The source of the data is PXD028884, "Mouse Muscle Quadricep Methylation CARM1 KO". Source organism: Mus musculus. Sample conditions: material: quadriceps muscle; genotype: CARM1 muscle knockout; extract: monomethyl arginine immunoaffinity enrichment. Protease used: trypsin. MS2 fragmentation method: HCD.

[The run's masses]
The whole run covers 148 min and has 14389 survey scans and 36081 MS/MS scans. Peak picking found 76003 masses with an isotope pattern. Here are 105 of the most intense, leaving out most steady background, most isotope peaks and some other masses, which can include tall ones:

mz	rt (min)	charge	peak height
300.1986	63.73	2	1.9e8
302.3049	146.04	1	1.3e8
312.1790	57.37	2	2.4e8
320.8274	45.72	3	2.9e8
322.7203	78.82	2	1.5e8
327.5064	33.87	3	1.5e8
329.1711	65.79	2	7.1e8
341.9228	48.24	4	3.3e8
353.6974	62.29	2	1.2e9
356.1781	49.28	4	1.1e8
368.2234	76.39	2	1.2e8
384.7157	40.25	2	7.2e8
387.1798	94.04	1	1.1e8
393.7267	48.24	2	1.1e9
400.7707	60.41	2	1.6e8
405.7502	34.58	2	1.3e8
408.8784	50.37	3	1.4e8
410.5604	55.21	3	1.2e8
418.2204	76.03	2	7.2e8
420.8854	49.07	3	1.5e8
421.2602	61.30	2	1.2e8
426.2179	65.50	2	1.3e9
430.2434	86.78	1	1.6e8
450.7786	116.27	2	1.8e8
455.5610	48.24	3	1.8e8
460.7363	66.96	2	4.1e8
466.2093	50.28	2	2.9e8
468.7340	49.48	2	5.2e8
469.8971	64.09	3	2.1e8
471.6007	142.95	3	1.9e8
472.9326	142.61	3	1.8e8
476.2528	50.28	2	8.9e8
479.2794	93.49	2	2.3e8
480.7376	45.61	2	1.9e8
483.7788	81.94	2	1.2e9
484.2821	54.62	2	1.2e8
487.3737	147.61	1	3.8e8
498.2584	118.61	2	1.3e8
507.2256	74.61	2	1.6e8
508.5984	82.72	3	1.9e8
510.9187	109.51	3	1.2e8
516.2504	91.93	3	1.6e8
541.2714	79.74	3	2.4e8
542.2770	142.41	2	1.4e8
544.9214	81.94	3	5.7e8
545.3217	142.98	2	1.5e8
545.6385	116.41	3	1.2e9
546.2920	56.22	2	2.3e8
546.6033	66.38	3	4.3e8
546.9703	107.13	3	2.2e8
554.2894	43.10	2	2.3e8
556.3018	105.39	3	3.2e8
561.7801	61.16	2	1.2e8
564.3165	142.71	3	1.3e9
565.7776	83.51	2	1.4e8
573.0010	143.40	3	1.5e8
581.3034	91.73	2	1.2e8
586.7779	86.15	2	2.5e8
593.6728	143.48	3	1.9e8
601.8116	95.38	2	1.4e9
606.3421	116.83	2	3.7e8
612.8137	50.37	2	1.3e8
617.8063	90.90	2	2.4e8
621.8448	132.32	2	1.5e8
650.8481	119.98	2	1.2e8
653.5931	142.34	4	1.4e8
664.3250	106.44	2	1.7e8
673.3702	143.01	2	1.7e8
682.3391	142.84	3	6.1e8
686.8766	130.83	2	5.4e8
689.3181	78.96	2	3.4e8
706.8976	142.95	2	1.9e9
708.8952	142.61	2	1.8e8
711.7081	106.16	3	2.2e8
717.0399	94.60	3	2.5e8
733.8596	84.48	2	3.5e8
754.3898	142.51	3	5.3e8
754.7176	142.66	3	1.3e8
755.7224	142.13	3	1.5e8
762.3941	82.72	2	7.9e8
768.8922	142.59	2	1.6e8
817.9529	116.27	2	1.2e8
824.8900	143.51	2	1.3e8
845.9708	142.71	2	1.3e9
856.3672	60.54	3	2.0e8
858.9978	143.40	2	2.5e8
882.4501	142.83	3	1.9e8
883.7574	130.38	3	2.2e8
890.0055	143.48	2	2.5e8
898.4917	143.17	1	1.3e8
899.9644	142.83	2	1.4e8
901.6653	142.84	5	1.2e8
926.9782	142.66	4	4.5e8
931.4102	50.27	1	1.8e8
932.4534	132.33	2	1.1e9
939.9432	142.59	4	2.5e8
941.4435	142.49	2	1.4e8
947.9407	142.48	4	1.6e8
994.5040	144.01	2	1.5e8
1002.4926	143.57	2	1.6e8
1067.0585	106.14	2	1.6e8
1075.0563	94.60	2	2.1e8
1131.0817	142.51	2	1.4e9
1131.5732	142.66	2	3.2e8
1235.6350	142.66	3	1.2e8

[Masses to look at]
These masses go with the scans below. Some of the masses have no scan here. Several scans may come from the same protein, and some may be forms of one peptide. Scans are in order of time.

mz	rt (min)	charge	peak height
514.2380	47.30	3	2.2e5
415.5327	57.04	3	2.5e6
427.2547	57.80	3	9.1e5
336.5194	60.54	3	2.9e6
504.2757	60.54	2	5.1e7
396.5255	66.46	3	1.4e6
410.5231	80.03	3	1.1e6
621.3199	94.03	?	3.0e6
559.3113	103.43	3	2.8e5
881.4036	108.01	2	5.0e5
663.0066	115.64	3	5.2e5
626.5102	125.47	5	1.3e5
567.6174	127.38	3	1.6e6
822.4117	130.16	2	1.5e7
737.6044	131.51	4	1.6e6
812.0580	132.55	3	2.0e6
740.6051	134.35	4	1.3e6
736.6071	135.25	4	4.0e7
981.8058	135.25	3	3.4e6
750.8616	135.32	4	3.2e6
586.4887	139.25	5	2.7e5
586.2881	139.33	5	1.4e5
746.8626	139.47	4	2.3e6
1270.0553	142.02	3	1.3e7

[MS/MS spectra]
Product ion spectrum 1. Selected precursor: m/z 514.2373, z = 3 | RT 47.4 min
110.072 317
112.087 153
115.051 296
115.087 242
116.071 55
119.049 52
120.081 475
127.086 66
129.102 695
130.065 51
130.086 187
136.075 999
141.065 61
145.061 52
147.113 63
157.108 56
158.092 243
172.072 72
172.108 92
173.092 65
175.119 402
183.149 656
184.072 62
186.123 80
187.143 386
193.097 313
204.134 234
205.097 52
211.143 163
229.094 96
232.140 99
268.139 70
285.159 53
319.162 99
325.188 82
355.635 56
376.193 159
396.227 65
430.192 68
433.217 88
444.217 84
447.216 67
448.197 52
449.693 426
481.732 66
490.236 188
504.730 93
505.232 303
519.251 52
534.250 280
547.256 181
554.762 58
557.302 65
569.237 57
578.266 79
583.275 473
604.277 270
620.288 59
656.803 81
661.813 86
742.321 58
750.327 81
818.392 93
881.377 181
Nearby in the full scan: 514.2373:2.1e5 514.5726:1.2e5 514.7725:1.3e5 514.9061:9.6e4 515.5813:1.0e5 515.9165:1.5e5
Best hit: GGNFGGR[Methyl]GGYGGGGGGSR
Confidence in the match: 85%
Other possibilities: something unlisted (confidence 15%)
Fragment matches: 175.119 is y1, 376.193 is y4, 433.217 is y5, 490.236 is y6, 547.256 is y7, 604.277 is y8, 881.377 is y11, 554.762 is y13(2+), 583.275 is y14(2+), 656.803 is y15(2+), 115.051 is b2, 229.094 is b3, 157.108 is y1-18, 158.092 is y1-17, 750.327 is y9-17, 172.072 is GGG internal, 112.087 is imm R-17, 120.081 is imm F, 136.075 is imm Y

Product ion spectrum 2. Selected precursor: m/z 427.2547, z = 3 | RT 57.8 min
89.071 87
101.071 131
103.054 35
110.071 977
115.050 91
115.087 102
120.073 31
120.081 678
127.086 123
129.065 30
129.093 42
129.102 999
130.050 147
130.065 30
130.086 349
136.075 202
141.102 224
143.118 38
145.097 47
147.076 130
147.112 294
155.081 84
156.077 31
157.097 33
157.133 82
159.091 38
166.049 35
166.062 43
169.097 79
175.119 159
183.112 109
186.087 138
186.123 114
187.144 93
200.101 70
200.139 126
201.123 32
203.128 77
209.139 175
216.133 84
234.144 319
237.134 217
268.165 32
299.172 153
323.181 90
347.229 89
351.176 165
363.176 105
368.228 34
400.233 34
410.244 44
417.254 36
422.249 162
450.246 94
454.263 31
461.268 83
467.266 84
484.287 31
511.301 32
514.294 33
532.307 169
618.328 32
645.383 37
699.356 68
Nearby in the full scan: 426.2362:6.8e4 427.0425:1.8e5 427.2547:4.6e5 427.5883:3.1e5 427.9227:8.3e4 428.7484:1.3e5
Best hit: no peptide assigned

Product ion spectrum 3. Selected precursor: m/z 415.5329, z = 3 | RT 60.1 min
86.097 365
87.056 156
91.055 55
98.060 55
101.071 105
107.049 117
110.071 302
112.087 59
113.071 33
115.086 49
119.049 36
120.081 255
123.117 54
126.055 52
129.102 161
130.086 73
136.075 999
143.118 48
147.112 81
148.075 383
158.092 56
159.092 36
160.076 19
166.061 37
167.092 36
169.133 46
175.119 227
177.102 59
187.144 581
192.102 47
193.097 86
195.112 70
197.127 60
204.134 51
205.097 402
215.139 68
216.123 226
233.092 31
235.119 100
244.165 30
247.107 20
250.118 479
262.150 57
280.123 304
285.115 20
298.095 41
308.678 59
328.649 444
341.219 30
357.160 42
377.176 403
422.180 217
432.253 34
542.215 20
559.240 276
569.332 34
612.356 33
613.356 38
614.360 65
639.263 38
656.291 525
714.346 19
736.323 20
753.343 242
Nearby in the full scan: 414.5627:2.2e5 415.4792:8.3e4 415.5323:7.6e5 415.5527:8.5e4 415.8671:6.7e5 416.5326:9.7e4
Best hit: [Carbamidomethyl]-GYTLPPHC[Carbamidomethyl]SR
Confidence in the match: 70%
Other possibilities: something unlisted (confidence 30%)
Fragment matches: 175.119 is y1, 262.150 is y2, 422.180 is y3, 559.240 is y4, 280.123 is y4(2+), 656.291 is y5, 328.649 is y5(2+), 753.343 is y6, 377.176 is y6(2+), 158.092 is y1-17, 542.215 is y4-17, 639.263 is y5-17, 736.323 is y6-17, 87.056 is a1, 250.118 is a2, 187.144 is TL-28 internal, 195.112 is PP internal, 197.127 is TL-18 internal, 215.139 is TL internal, 235.119 is PH internal, 298.095 is HC[Carbamidomethyl] internal, 86.097 is imm L/I, 110.071 is imm H, 112.087 is imm R-17, 136.075 is imm Y

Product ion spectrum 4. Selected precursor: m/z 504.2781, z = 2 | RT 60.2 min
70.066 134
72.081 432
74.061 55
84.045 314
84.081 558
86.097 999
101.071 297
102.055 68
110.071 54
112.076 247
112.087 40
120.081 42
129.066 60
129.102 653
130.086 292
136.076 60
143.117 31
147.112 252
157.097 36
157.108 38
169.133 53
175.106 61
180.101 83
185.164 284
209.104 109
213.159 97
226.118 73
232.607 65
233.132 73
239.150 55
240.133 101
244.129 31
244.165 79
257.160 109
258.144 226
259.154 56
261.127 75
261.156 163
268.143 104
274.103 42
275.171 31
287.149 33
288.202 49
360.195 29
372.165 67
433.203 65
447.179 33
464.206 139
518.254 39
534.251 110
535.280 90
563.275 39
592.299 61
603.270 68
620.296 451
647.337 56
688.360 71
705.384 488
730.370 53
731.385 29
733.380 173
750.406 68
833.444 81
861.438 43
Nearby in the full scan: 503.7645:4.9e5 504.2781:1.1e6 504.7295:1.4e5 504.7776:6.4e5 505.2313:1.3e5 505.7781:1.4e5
Best hit: RFC[Carbamidomethyl]VGLQK
Confidence in the match: 99%
Other possibilities: -
Fragment matches: 147.112 is y1, 275.171 is y2, 464.206 is b3, 563.275 is b4, 620.296 is b5, 733.380 is b6, 861.438 is b7, 129.102 is y1-18, 130.086 is y1-17, 257.160 is y2-18, 258.144 is y2-17, 287.149 is b2-17, 447.179 is b3-17, 603.270 is b5-17, 535.280 is a4, 592.299 is a5, 705.384 is a6, 833.444 is a7, 72.081 is imm V, 84.045 is imm Q-17, 84.081 is imm K-17, 86.097 is imm L/I, 101.071 is imm Q, 112.087 is imm R-17, 120.081 is imm F

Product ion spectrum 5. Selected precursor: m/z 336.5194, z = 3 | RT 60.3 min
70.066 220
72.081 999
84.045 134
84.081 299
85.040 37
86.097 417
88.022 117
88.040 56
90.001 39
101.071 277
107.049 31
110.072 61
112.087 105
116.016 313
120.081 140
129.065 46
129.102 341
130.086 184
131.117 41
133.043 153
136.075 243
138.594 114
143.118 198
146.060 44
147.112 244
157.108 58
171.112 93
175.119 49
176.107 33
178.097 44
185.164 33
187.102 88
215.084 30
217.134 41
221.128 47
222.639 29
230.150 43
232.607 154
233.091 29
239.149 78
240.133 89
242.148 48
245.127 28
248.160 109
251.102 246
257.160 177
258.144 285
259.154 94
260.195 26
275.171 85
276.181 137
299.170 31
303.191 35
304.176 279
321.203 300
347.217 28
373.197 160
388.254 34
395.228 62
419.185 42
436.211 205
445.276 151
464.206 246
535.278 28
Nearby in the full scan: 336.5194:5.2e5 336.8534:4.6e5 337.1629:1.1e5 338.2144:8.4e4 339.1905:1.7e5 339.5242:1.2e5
The same neutral mass as scan 4, at another charge and at about the same time. Recurring here: that scan's b3, y1 and y2.
Best hit: RFC[Carbamidomethyl]VGLQK
Confidence in the match: 99%
Other possibilities: -
Fragment matches: 147.112 is y1, 275.171 is y2, 388.254 is y3, 445.276 is y4, 304.176 is b2, 464.206 is b3, 232.607 is b3(2+), 129.102 is y1-18, 130.086 is y1-17, 257.160 is y2-18, 258.144 is y2-17, 276.181 is a2, 436.211 is a3, 143.118 is GL-28 internal, 171.112 is GL internal, 242.148 is LQ internal, 299.170 is GLQ internal, 72.081 is imm V, 84.045 is imm Q-17, 84.081 is imm K-17, 86.097 is imm L/I, 101.071 is imm Q, 112.087 is imm R-17, 120.081 is imm F, 133.043 is imm C(cam)

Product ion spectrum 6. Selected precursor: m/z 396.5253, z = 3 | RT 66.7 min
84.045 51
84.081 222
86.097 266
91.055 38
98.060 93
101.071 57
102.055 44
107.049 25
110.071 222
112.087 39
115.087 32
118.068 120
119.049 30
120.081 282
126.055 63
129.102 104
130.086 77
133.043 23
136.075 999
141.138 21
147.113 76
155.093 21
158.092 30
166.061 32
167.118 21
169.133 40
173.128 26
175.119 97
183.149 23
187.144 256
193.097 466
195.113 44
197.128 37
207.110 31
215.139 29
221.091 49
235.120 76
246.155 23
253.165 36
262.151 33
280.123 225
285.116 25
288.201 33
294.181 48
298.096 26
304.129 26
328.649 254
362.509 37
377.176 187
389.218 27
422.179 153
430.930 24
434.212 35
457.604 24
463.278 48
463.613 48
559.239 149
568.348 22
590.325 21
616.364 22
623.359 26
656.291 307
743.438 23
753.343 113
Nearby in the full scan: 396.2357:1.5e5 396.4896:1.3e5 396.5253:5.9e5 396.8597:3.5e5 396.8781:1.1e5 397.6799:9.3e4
Best hit: GYTLPPHC[Carbamidomethyl]SR
Confidence in the match: 99%
Other possibilities: -
Fragment matches: 175.119 is y1, 262.151 is y2, 422.179 is y3, 559.239 is y4, 280.123 is y4(2+), 656.291 is y5, 328.649 is y5(2+), 753.343 is y6, 377.176 is y6(2+), 221.091 is b2, 158.092 is y1-17, 304.129 is b3-18, 193.097 is a2, 167.118 is PP-28 internal, 187.144 is TL-28 internal, 195.113 is PP internal, 197.128 is TL-18 internal, 215.139 is TL internal, 235.120 is PH internal, 298.096 is HC[Carbamidomethyl] internal, 86.097 is imm L/I, 110.071 is imm H, 112.087 is imm R-17, 133.043 is imm C(cam), 136.075 is imm Y

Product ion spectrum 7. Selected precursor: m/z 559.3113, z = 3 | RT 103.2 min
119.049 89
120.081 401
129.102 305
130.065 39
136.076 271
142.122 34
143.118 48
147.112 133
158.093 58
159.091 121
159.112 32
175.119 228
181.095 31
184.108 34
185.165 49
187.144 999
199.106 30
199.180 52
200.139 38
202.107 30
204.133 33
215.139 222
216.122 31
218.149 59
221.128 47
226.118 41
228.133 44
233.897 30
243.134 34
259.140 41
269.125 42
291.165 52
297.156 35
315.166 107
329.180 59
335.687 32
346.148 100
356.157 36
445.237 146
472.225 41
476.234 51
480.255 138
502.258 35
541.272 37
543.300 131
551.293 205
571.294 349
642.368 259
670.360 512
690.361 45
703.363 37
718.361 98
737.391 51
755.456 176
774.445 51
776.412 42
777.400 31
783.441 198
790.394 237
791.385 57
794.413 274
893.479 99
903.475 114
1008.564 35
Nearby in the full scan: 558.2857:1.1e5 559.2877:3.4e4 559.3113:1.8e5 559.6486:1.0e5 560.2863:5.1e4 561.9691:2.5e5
Best hit: [Carbamidomethyl]-RGGGSVVIVGSVAGFTR
Confidence in the match: 60%
Other possibilities: something unlisted (confidence 40%)
Fragment matches: 175.119 is y1, 480.255 is y4, 551.293 is y5, 737.391 is y7, 794.413 is y8, 893.479 is y9, 472.225 is b5, 571.294 is b6, 670.360 is b7, 335.687 is b7(2+), 783.441 is b8, 158.093 is y1-17, 259.140 is y2-17, 1008.564 is b11-18, 543.300 is a6, 642.368 is a7, 228.133 is VAG internal, 315.166 is GSVA internal, 120.081 is imm F

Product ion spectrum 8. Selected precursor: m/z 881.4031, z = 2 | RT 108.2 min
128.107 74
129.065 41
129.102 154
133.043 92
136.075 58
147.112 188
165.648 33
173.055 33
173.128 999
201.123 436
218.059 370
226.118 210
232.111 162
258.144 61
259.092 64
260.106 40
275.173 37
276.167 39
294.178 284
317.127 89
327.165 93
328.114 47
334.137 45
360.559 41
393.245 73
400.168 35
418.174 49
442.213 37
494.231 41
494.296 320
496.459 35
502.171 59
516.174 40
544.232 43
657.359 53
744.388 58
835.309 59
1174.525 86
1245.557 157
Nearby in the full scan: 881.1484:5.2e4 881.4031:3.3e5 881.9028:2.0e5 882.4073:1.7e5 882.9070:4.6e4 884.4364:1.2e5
Best hit: TVGC[Carbamidomethyl]VAGDEESYTVFK
Confidence in the match: 99%
Other possibilities: -
Fragment matches: 147.112 is y1, 294.178 is y2, 393.245 is y3, 494.296 is y4, 657.359 is y5, 744.388 is y6, 1174.525 is y10, 1245.557 is y11, 201.123 is b2, 258.144 is b3, 418.174 is b4, 129.102 is y1-18, 276.167 is y2-18, 400.168 is b4-18, 173.128 is a2, 129.065 is AG internal, 173.055 is GD internal, 218.059 is GC[Carbamidomethyl] internal, 232.111 is C[Carbamidomethyl]V-28 internal, 259.092 is EE internal, 260.106 is C[Carbamidomethyl]V internal, 317.127 is VGC[Carbamidomethyl] internal, 133.043 is imm C(cam), 136.075 is imm Y

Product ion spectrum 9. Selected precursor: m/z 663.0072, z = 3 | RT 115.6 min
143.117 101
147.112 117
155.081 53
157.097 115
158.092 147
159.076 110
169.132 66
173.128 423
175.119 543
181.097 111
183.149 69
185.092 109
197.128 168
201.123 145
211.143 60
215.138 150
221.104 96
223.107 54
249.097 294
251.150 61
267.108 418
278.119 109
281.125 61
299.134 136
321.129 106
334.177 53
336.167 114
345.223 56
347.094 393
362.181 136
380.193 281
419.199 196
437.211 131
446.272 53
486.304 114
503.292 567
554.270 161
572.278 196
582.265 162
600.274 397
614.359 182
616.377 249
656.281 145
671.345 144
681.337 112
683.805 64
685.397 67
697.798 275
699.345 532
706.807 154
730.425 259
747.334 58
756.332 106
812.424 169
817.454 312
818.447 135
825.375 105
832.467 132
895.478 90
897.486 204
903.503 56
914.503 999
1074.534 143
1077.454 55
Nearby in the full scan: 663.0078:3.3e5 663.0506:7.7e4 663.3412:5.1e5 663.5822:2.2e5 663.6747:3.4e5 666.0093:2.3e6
Best hit: EHLGYVLTC[Carbamidomethyl]PSNLGTGLR
Confidence in the match: 99%
Other possibilities: -
Fragment matches: 175.119 is y1, 345.223 is y3, 446.272 is y4, 503.292 is y5, 616.377 is y6, 730.425 is y7, 817.454 is y8, 914.503 is y9, 1074.534 is y10, 267.108 is b2, 380.193 is b3, 437.211 is b4, 600.274 is b5, 699.345 is b6, 812.424 is b7, 158.092 is y1-17, 897.486 is y9-17, 249.097 is b2-18, 362.181 is b3-18, 419.199 is b4-18, 582.265 is b5-18, 681.337 is b6-18, 572.278 is a5, 157.097 is PS-28 internal, 159.076 is GT internal, 185.092 is PS internal, 197.128 is LT-18 internal, 215.138 is LT internal, 251.150 is HL internal, 281.125 is PSN-18 internal, 299.134 is PSN internal, 334.177 is LGY internal

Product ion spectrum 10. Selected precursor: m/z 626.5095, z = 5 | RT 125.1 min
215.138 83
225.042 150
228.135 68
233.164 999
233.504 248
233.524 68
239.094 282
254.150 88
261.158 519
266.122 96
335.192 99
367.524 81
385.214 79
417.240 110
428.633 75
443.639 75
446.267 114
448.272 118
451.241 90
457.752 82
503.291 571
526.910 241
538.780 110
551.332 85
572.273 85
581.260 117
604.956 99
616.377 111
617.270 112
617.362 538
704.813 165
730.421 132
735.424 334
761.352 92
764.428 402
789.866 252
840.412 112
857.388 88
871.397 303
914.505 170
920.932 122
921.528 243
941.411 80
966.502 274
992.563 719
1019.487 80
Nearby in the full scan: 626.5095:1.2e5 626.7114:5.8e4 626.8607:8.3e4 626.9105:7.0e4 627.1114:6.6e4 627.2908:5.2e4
Best hit: KAGH[Carbamidomethyl]PFM[Oxidation]WNEHLGYVLTC[Carbamidomethyl]PSNLGTGLR
Confidence in the match: 20%
Other possibilities: [Carbamidomethyl]-KAGHPFM[Oxidation]WNEHLGYVLTC[Carbamidomethyl]PSNLGTGLR (confidence 10%); K[Carbamidomethyl]AGHPFM[Oxidation]WNEHLGYVLTC[Carbamidomethyl]PSNLGTGLR (confidence 5%); something unlisted (confidence 65%)
The site of the modification is ambiguous.
Fragment matches (first sequence): 446.267 is y4, 503.291 is y5, 616.377 is y6, 730.421 is y7, 914.505 is y9, 457.752 is y9(2+), 451.241 is b4, 704.813 is b11(2+), 761.352 is b12(2+), 789.866 is b13(2+), 526.910 is b13(3+), 871.397 is b14(2+), 581.260 is b14(3+), 920.932 is b15(2+), 1019.487 is b17-17(2+)

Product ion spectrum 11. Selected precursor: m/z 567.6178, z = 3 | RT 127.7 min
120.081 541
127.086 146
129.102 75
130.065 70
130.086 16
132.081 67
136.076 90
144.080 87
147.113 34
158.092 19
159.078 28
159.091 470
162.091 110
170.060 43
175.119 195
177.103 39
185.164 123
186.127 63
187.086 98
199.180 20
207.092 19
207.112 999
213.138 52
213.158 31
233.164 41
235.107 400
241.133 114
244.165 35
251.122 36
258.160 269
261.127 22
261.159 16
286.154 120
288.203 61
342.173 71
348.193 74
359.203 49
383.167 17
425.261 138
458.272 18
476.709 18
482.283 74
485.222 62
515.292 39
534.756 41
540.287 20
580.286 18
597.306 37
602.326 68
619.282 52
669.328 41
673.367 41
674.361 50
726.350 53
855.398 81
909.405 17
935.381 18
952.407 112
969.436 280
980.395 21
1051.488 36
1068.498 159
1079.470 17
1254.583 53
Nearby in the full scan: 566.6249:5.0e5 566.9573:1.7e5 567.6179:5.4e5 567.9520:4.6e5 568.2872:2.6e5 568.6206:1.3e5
Best hit: SFLVWVNEED[Carbamidomethyl]HLR
Confidence in the match: 30%
Other possibilities: SFLVWVNEEDH[Carbamidomethyl]LR (confidence 25%); SFLVWVNEE[Carbamidomethyl]DHLR (confidence 10%); SFLVWVNE[Carbamidomethyl]EDHLR (confidence 10%); something unlisted (confidence 25%)
The site of the modification is ambiguous.
Fragment matches (first sequence): 175.119 is y1, 288.203 is y2, 425.261 is y3, 597.306 is y4, 726.350 is y5, 855.398 is y6, 969.436 is y7, 485.222 is y7(2+), 1068.498 is y8, 534.756 is y8(2+), 1254.583 is y9, 235.107 is b2, 348.193 is b3, 158.092 is y1-17, 580.286 is y4-17, 952.407 is y7-17, 476.709 is y7-17(2+), 1051.488 is y8-17, 619.282 is y9-17(2+), 207.112 is a2, 185.164 is LV-28 internal, 213.158 is LV internal, 233.164 is FL-28 internal, 258.160 is VW-28 internal, 261.159 is FL internal, 286.154 is VW internal, 120.081 is imm F, 159.091 is imm W

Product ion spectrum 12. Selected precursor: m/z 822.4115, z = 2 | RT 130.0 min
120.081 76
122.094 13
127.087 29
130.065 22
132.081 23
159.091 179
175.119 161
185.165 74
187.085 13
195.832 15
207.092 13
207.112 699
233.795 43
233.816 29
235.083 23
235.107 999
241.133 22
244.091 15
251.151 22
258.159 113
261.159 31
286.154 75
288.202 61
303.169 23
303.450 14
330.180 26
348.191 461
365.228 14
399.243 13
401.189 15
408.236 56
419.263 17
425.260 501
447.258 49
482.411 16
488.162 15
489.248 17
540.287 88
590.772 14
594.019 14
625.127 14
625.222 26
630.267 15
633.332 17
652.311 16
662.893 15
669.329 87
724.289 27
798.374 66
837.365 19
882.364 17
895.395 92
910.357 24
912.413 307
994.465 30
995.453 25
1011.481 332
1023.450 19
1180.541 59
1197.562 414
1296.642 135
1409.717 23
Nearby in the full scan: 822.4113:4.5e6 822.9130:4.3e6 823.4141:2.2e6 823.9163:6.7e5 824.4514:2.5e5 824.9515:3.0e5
Best hit: SFLVWVNEEDHLR
Confidence in the match: 99%
Other possibilities: -
Fragment matches: 175.119 is y1, 288.202 is y2, 425.260 is y3, 540.287 is y4, 669.329 is y5, 798.374 is y6, 912.413 is y7, 1011.481 is y8, 1197.562 is y9, 1296.642 is y10, 1409.717 is y11, 235.107 is b2, 348.191 is b3, 447.258 is b4, 633.332 is b5, 408.236 is y3-17, 895.395 is y7-17, 994.465 is y8-17, 1180.541 is y9-17, 590.772 is y9-17(2+), 330.180 is b3-18, 207.112 is a2, 419.263 is a4, 244.091 is NE internal, 251.151 is HL internal, 258.159 is VW-28 internal, 261.159 is FL internal, 286.154 is VW internal, 488.162 is NEED internal, 120.081 is imm F, 159.091 is imm W

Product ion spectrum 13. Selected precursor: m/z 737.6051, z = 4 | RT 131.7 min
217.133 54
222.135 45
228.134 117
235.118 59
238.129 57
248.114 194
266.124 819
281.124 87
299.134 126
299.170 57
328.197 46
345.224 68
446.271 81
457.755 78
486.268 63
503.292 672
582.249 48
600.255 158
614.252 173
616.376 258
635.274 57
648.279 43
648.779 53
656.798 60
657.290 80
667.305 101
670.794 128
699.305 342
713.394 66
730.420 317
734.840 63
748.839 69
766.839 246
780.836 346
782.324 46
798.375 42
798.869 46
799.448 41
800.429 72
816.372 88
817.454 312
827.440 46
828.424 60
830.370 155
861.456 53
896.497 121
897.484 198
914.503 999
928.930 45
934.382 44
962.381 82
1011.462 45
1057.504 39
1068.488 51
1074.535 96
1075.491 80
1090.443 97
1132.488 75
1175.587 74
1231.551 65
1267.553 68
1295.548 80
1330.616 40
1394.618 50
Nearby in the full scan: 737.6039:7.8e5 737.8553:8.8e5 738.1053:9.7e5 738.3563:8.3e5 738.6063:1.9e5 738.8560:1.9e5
Relative to scan 9, the neutral mass is about 960.39 Da heavier. The peaks in common include scan 9's y3, y4, y5, y6, y7, y8, y9 and y10.
Best hit: AGHPFM[Oxidation]W[Trp->Kynurenin]NEHLGYVLTC[Carbamidomethyl]PSNLGTGLR
Confidence in the match: 80%
Other possibilities: AGHP[Oxidation]FMW[Trp->Kynurenin]NEHLGYVLTC[Carbamidomethyl]PSNLGTGLR (confidence 5%); something unlisted (confidence 15%)
The site of the modification is ambiguous.
Fragment matches (first sequence): 345.224 is y3, 446.271 is y4, 503.292 is y5, 616.376 is y6, 730.420 is y7, 817.454 is y8, 914.503 is y9, 457.755 is y9(2+), 1074.535 is y10, 1175.587 is y11, 266.124 is b3, 1090.443 is b9, 614.252 is b10(2+), 670.794 is b11(2+), 699.305 is b12(2+), 780.836 is b13(2+), 830.370 is b14(2+), 328.197 is y3-17, 486.268 is y5-17, 713.394 is y7-17, 799.448 is y8-18, 800.429 is y8-17, 896.497 is y9-18, 897.484 is y9-17, 1057.504 is y10-17, 248.114 is b3-18, 928.930 is b16-17(2+), 238.129 is a3, 228.134 is NL internal, 235.118 is HP internal, 281.124 is PSN-18 internal, 299.134 is PSN internal

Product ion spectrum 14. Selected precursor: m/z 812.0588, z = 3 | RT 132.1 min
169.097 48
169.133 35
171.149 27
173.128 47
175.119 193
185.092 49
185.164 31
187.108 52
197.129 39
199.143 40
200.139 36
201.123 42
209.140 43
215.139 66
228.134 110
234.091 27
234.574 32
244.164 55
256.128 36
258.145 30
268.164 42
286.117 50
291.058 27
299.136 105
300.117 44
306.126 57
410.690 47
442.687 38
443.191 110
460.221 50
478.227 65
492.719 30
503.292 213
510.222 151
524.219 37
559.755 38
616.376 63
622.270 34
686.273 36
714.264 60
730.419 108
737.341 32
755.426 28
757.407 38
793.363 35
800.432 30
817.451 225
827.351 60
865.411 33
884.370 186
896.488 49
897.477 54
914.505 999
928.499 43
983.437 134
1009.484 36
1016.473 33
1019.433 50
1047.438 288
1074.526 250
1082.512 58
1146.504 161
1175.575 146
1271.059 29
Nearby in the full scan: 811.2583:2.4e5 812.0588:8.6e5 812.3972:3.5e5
Compared with scan 9, this peptide measures about 447.15 Da heavier. Shared peaks include scan 9's y1, y5, y6, y7, y8, y9 and y10. Moved by the same mass: scan 9's b2 to 714.264 (b5 here), b3 to 827.351 (b6 here), b4 to 884.370 (b7 here), b5 to 1047.438 (b8 here), b6 to 1146.504 (b9 here).
Best hit: M[Oxidation]WNEHLGYVLTC[Carbamidomethyl]PSNLGTGLR
Confidence in the match: 95%
Other possibilities: -
Fragment matches: 175.119 is y1, 503.292 is y5, 616.376 is y6, 730.419 is y7, 817.451 is y8, 914.505 is y9, 1074.526 is y10, 1175.575 is y11, 714.264 is b5, 827.351 is b6, 884.370 is b7, 442.687 is b7(2+), 1047.438 is b8, 524.219 is b8(2+), 1146.504 is b9, 800.432 is y8-17, 896.488 is y9-18, 897.477 is y9-17, 983.437 is b8-64, 306.126 is a2, 686.273 is a5, 1019.433 is a8, 185.092 is PS internal, 197.129 is LT-18 internal, 200.139 is NL-28 internal, 215.139 is LT internal, 228.134 is NL internal, 299.136 is PSN internal

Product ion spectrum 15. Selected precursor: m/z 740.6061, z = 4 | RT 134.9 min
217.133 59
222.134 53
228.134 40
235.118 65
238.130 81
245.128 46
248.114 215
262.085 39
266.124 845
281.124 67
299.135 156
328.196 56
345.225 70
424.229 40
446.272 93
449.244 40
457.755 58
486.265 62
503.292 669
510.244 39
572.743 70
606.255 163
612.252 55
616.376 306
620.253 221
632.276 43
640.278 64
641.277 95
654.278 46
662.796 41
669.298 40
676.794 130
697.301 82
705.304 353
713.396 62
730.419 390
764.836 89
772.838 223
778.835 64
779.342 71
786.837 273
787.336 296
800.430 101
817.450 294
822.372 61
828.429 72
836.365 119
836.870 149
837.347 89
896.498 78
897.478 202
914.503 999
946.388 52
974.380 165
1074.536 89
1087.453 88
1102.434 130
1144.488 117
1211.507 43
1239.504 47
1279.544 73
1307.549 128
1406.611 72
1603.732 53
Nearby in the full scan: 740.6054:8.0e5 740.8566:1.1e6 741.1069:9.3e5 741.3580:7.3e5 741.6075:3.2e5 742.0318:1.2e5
Compared with scan 9, this peptide measures about 972.40 Da heavier. Recurring here: that scan's y3, y4, y5, y6, y7, y8, y9 and y10. Moved by the same mass: that scan's b2 to 1239.504 (b10 here).
Best hit: AGHPFMW[Dioxidation]NEHLGYVLTC[Carbamidomethyl]PSNLGTGLR
Confidence in the match: 80%
Other possibilities: something unlisted (confidence 20%)
Fragment matches: 345.225 is y3, 446.272 is y4, 503.292 is y5, 616.376 is y6, 730.419 is y7, 817.450 is y8, 914.503 is y9, 457.755 is y9(2+), 1074.536 is y10, 266.124 is b3, 510.244 is b5, 1102.434 is b9, 1239.504 is b10, 620.253 is b10(2+), 676.794 is b11(2+), 705.304 is b12(2+), 786.837 is b13(2+), 836.365 is b14(2+), 328.196 is y3-17, 486.265 is y5-17, 713.396 is y7-17, 800.430 is y8-17, 896.498 is y9-18, 897.478 is y9-17, 449.244 is y9-17(2+), 248.114 is b3-18, 238.130 is a3, 1211.507 is a10, 217.133 is PF-28 internal, 228.134 is NL internal, 235.118 is HP internal, 245.128 is PF internal, 262.085 is TC[Carbamidomethyl] internal, 281.124 is PSN-18 internal, 299.135 is PSN internal, 787.336 is b13(2+) 13C, 836.870 is b14(2+) 13C

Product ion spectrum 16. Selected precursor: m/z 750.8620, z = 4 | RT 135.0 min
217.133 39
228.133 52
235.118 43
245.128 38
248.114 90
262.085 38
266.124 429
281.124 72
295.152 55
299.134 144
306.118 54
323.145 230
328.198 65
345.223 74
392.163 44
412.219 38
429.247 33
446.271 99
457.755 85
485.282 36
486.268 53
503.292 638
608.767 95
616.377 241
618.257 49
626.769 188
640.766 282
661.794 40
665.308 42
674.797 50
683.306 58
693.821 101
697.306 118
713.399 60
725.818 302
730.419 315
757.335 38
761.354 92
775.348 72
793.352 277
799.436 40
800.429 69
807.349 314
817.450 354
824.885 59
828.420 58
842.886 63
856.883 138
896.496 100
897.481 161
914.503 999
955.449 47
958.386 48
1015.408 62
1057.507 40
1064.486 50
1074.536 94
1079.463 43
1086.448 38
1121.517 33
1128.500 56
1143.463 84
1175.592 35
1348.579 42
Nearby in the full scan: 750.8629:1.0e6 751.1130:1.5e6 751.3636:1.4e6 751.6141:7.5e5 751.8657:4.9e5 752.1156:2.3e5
Best hit: [Carbamidomethyl]-AGHPFM[Oxidation]WNEHLGYVLTC[Carbamidomethyl]PSNLGTGLR
Confidence in the match: 35%
Other possibilities: AGHPFM[Oxidation]WNEH[Carbamidomethyl]LGYVLTC[Carbamidomethyl]PSNLGTGLR (confidence 15%); AGH[Carbamidomethyl]PFM[Oxidation]WNEHLGYVLTC[Carbamidomethyl]PSNLGTGLR (confidence 10%); AGHPFM[Oxidation]WNE[Carbamidomethyl]HLGYVLTC[Carbamidomethyl]PSNLGTGLR (confidence 5%); something unlisted (confidence 35%)
The site of the modification is ambiguous.
Fragment matches (first sequence): 345.223 is y3, 446.271 is y4, 503.292 is y5, 616.377 is y6, 730.419 is y7, 817.450 is y8, 914.503 is y9, 457.755 is y9(2+), 1074.536 is y10, 323.145 is b3, 1143.463 is b9, 640.766 is b10(2+), 697.306 is b11(2+), 725.818 is b12(2+), 807.349 is b13(2+), 856.883 is b14(2+), 328.198 is y3-17, 429.247 is y4-17, 485.282 is y5-18, 486.268 is y5-17, 713.399 is y7-17, 799.436 is y8-18, 800.429 is y8-17, 896.496 is y9-18, 897.481 is y9-17, 1057.507 is y10-17, 1079.463 is b9-64, 295.152 is a3, 217.133 is PF-28 internal, 228.133 is NL internal, 235.118 is HP internal, 245.128 is PF internal, 262.085 is TC[Carbamidomethyl] internal, 281.124 is PSN-18 internal, 299.134 is PSN internal, 392.163 is PFM[Oxidation] internal, 412.219 is PSNL internal

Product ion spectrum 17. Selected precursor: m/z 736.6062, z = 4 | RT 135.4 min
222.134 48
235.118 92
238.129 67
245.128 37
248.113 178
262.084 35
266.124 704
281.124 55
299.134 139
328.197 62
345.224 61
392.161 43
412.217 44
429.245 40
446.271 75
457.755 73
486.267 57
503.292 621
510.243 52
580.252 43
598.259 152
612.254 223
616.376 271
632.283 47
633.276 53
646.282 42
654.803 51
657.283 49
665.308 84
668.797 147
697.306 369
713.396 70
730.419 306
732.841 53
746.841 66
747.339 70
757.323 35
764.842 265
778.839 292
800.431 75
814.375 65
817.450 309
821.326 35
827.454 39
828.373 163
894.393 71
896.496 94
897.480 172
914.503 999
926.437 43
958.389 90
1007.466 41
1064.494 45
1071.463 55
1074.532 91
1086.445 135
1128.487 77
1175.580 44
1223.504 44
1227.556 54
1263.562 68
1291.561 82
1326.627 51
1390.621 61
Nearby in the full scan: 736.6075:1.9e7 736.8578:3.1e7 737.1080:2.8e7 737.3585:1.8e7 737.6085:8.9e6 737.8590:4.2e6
Relative to scan 14, this peptide measures about 509.24 Da heavier. The peaks in common include that scan's y5, y6, y7, y8, y9, y10 and y11. Moved by the same mass, divided by the ion's charge: scan 14's b5 to 1223.504 (b10 here), b7(2+) to 697.306 (b12(2+) here), b8(2+) to 778.839 (b13(2+) here).
Best hit: AGHPFM[Oxidation]WNEHLGYVLTC[Carbamidomethyl]PSNLGTGLR
Confidence in the match: 99%
Other possibilities: -
Fragment matches: 345.224 is y3, 446.271 is y4, 503.292 is y5, 616.376 is y6, 730.419 is y7, 817.450 is y8, 914.503 is y9, 457.755 is y9(2+), 1074.532 is y10, 1175.580 is y11, 266.124 is b3, 510.243 is b5, 657.283 is b6, 1086.445 is b9, 1223.504 is b10, 612.254 is b10(2+), 668.797 is b11(2+), 697.306 is b12(2+), 778.839 is b13(2+), 828.373 is b14(2+), 814.375 is b21(3+), 328.197 is y3-17, 429.245 is y4-17, 486.267 is y5-17, 713.396 is y7-17, 800.431 is y8-17, 896.496 is y9-18, 897.480 is y9-17, 248.113 is b3-18, 926.437 is b16-18(2+), 238.129 is a3, 235.118 is HP internal, 245.128 is PF internal, 262.084 is TC[Carbamidomethyl] internal, 281.124 is PSN-18 internal, 299.134 is PSN internal, 392.161 is PFM[Oxidation] internal, 412.217 is PSNL internal, 821.326 is PFM[Oxidation]WNE internal

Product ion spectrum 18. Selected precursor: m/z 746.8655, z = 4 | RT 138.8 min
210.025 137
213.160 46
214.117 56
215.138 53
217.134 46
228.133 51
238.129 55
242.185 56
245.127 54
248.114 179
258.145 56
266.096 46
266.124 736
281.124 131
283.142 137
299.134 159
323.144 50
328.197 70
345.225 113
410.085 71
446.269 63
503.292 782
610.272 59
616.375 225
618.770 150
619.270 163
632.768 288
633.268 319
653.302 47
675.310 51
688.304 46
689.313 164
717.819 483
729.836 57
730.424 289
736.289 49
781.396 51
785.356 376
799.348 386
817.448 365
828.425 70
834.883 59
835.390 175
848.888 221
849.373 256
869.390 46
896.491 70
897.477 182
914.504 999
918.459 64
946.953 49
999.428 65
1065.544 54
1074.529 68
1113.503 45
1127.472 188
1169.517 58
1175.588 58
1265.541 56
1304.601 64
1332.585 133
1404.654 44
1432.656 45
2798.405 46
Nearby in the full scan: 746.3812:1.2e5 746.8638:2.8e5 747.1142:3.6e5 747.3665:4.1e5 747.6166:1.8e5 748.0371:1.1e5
Best hit: AGHPFM[Carbamidomethyl]WNEHLGYVLTC[Carbamidomethyl]PSNLGTGLR
Confidence in the match: 40%
Other possibilities: AGHPFMWNE[Carbamidomethyl]HLGYVLTC[Carbamidomethyl]PSNLGTGLR (confidence 25%); something unlisted (confidence 35%)
The site of the modification is ambiguous.
Fragment matches (first sequence): 345.225 is y3, 446.269 is y4, 503.292 is y5, 616.375 is y6, 730.424 is y7, 817.448 is y8, 914.504 is y9, 1074.529 is y10, 1175.588 is y11, 266.124 is b3, 1127.472 is b9, 632.768 is b10(2+), 689.313 is b11(2+), 717.819 is b12(2+), 799.348 is b13(2+), 848.888 is b14(2+), 328.197 is y3-17, 896.491 is y9-18, 897.477 is y9-17, 248.114 is b3-18, 946.953 is b16-18(2+), 238.129 is a3, 213.160 is VL internal, 215.138 is LT internal, 217.134 is PF-28 internal, 228.133 is NL internal, 245.127 is PF internal, 281.124 is PSN-18 internal, 299.134 is PSN internal, 619.270 is PFM[Carbamidomethyl]W internal, 633.268 is b10(2+) 13C

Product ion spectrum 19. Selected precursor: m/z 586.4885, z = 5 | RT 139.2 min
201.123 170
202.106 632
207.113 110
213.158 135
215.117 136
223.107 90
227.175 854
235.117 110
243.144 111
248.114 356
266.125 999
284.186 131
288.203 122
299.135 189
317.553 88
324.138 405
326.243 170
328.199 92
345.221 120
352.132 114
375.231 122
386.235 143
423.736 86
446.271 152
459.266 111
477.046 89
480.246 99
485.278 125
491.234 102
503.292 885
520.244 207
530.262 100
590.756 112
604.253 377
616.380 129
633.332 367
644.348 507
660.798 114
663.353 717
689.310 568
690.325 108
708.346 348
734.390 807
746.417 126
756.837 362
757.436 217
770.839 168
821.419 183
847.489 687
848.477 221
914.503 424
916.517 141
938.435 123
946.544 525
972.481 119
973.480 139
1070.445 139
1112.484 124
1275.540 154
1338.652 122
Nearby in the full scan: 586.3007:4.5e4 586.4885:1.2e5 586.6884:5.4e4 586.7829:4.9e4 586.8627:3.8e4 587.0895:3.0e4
Best hit: AGHPFMWNEHLGYVLTC[Carbamidomethyl]PSNLGTGLR isolated at M+1
Confidence in the match: 90%
Other possibilities: -
Fragment matches: 288.203 is y2, 345.221 is y3, 446.271 is y4, 503.292 is y5, 616.380 is y6, 914.503 is y9, 266.125 is b3, 1070.445 is b9, 604.253 is b10(2+), 660.798 is b11(2+), 689.310 is b12(2+), 770.839 is b13(2+), 328.199 is y3-17, 485.278 is y5-18, 243.144 is y5-18(2+), 248.114 is b3-18, 299.135 is PSN internal

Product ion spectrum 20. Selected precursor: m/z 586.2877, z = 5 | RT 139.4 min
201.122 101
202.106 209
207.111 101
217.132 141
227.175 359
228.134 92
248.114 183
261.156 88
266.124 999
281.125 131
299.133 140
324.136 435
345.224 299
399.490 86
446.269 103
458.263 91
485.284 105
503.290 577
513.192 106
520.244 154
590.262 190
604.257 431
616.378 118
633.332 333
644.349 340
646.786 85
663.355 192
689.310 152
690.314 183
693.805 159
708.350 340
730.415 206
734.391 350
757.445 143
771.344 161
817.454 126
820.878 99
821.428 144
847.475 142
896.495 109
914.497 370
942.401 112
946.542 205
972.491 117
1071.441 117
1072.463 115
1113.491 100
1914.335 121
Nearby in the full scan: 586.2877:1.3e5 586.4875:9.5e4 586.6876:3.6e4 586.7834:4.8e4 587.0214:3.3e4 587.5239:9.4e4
Compared with scan 17, this peptide measures about 15.99 Da lighter. Recurring here: scan 17's b3, y3, y4, y5, y6, y7, y8 and y9. Shifted by that mass, divided by the ion's charge: that scan's b10(2+) to 604.257, b12(2+) to 689.310.
Best hit: AGHPFMWNEHLGYVLTC[Carbamidomethyl]PSNLGTGLR
Confidence in the match: 90%
Other possibilities: -
Fragment matches: 345.224 is y3, 446.269 is y4, 503.290 is y5, 616.378 is y6, 730.415 is y7, 817.454 is y8, 914.497 is y9, 266.124 is b3, 604.257 is b10(2+), 689.310 is b12(2+), 771.344 is b20(3+), 485.284 is y5-18, 896.495 is y9-18, 248.114 is b3-18, 228.134 is NL internal, 281.125 is PSN-18 internal, 299.133 is PSN internal

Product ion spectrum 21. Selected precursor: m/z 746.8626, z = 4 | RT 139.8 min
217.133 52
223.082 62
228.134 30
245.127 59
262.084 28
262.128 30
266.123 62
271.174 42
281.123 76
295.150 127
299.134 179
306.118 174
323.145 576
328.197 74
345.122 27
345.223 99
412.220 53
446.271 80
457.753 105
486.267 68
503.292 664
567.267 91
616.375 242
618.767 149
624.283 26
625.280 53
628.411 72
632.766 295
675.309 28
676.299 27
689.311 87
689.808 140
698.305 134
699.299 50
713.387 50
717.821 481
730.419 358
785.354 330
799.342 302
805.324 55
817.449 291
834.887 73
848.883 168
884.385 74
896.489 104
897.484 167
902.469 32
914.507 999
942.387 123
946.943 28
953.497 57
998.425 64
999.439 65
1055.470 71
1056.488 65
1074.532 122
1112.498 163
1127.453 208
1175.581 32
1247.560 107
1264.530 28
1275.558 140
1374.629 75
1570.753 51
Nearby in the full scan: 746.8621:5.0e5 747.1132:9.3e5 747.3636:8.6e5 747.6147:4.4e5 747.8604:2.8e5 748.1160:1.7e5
Compared with scan 20, this peptide measures about 57.02 Da heavier. The peaks in common include that scan's y3, y4, y5, y6, y7, y8 and y9. Moved by the same mass, divided by the ion's charge: that scan's b3 to 323.145, b10(2+) to 632.766, b12(2+) to 717.821.
Best hit: [Carbamidomethyl]-AGHPFMWNEHLGYVLTC[Carbamidomethyl]PSNLGTGLR
Confidence in the match: 65%
Other possibilities: AGH[Carbamidomethyl]PFMWNEHLGYVLTC[Carbamidomethyl]PSNLGTGLR (confidence 10%); something unlisted (confidence 25%)
The site of the modification is ambiguous.
Fragment matches (first sequence): 345.223 is y3, 446.271 is y4, 503.292 is y5, 616.375 is y6, 730.419 is y7, 817.449 is y8, 914.507 is y9, 457.753 is y9(2+), 1074.532 is y10, 1175.581 is y11, 323.145 is b3, 567.267 is b5, 698.305 is b6, 884.385 is b7, 998.425 is b8, 1264.530 is b10, 632.766 is b10(2+), 689.311 is b11(2+), 717.821 is b12(2+), 848.883 is b14(2+), 271.174 is y2-17, 328.197 is y3-17, 486.267 is y5-17, 713.387 is y7-17, 896.489 is y9-18, 897.484 is y9-17, 946.943 is b16-18(2+), 295.150 is a3, 217.133 is PF-28 internal, 228.134 is NL internal, 245.127 is PF internal, 262.084 is TC[Carbamidomethyl] internal, 281.123 is PSN-18 internal, 299.134 is PSN internal, 345.122 is C[Carbamidomethyl]PS internal, 412.220 is PSNL internal, 689.808 is b11(2+) 13C

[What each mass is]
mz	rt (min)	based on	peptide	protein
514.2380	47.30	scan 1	GGNFGGR[Methyl]GGYGGGGGGSR	Hnrnpa3
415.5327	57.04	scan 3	[Carbamidomethyl]-GYTLPPHC[Carbamidomethyl]SR (uncertain)	Ckm, if the peptide is right
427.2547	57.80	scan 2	unknown	-
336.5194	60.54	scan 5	RFC[Carbamidomethyl]VGLQK	Ckm
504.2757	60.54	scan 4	RFC[Carbamidomethyl]VGLQK	Ckm
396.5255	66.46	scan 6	GYTLPPHC[Carbamidomethyl]SR	Ckm
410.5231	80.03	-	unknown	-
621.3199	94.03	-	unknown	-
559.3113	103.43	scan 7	[Carbamidomethyl]-RGGGSVVIVGSVAGFTR (uncertain)	Dhrs4, if the peptide is right
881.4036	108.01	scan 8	TVGC[Carbamidomethyl]VAGDEESYTVFK	Ckm
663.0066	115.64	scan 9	EHLGYVLTC[Carbamidomethyl]PSNLGTGLR	Ckm
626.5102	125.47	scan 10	KAGH[Carbamidomethyl]PFM[Oxidation]WNEHLGYVLTC[Carbamidomethyl]PSNLGTGLR (only a guess)	Ckm, if the peptide is right
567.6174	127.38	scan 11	SFLVWVNEED[Carbamidomethyl]HLR (only a guess)	Ckm, if the peptide is right
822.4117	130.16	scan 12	SFLVWVNEEDHLR	Ckm
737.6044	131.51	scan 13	AGHPFM[Oxidation]W[Trp->Kynurenin]NEHLGYVLTC[Carbamidomethyl]PSNLGTGLR (site uncertain)	Ckm
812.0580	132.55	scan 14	M[Oxidation]WNEHLGYVLTC[Carbamidomethyl]PSNLGTGLR	Ckm
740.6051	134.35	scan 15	AGHPFMW[Dioxidation]NEHLGYVLTC[Carbamidomethyl]PSNLGTGLR (uncertain)	Ckm, if the peptide is right
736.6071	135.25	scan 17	AGHPFM[Oxidation]WNEHLGYVLTC[Carbamidomethyl]PSNLGTGLR	Ckm
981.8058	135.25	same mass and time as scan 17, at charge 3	AGHPFM[Oxidation]WNEHLGYVLTC[Carbamidomethyl]PSNLGTGLR	Ckm
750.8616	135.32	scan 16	[Carbamidomethyl]-AGHPFM[Oxidation]WNEHLGYVLTC[Carbamidomethyl]PSNLGTGLR (only a guess)	Ckm, if the peptide is right
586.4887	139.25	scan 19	AGHPFMWNEHLGYVLTC[Carbamidomethyl]PSNLGTGLR isolated at M+1	Ckm
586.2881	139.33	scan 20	AGHPFMWNEHLGYVLTC[Carbamidomethyl]PSNLGTGLR	Ckm
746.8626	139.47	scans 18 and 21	[Carbamidomethyl]-AGHPFMWNEHLGYVLTC[Carbamidomethyl]PSNLGTGLR (uncertain)	Ckm, if the peptide is right
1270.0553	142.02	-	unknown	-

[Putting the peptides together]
- Scans 4, 5, 6, 8, 9, 12, 13, 14, 17, 19 and 20: 7 peptides of Creatine kinase M-type (Ckm, P07310). These scans cover residues 71-86, 139-148, 224-236, 252-259 and 267-292 of its 381 residues. Scans 3, 10, 11, 15, 16, 18 and 21 may belong here too.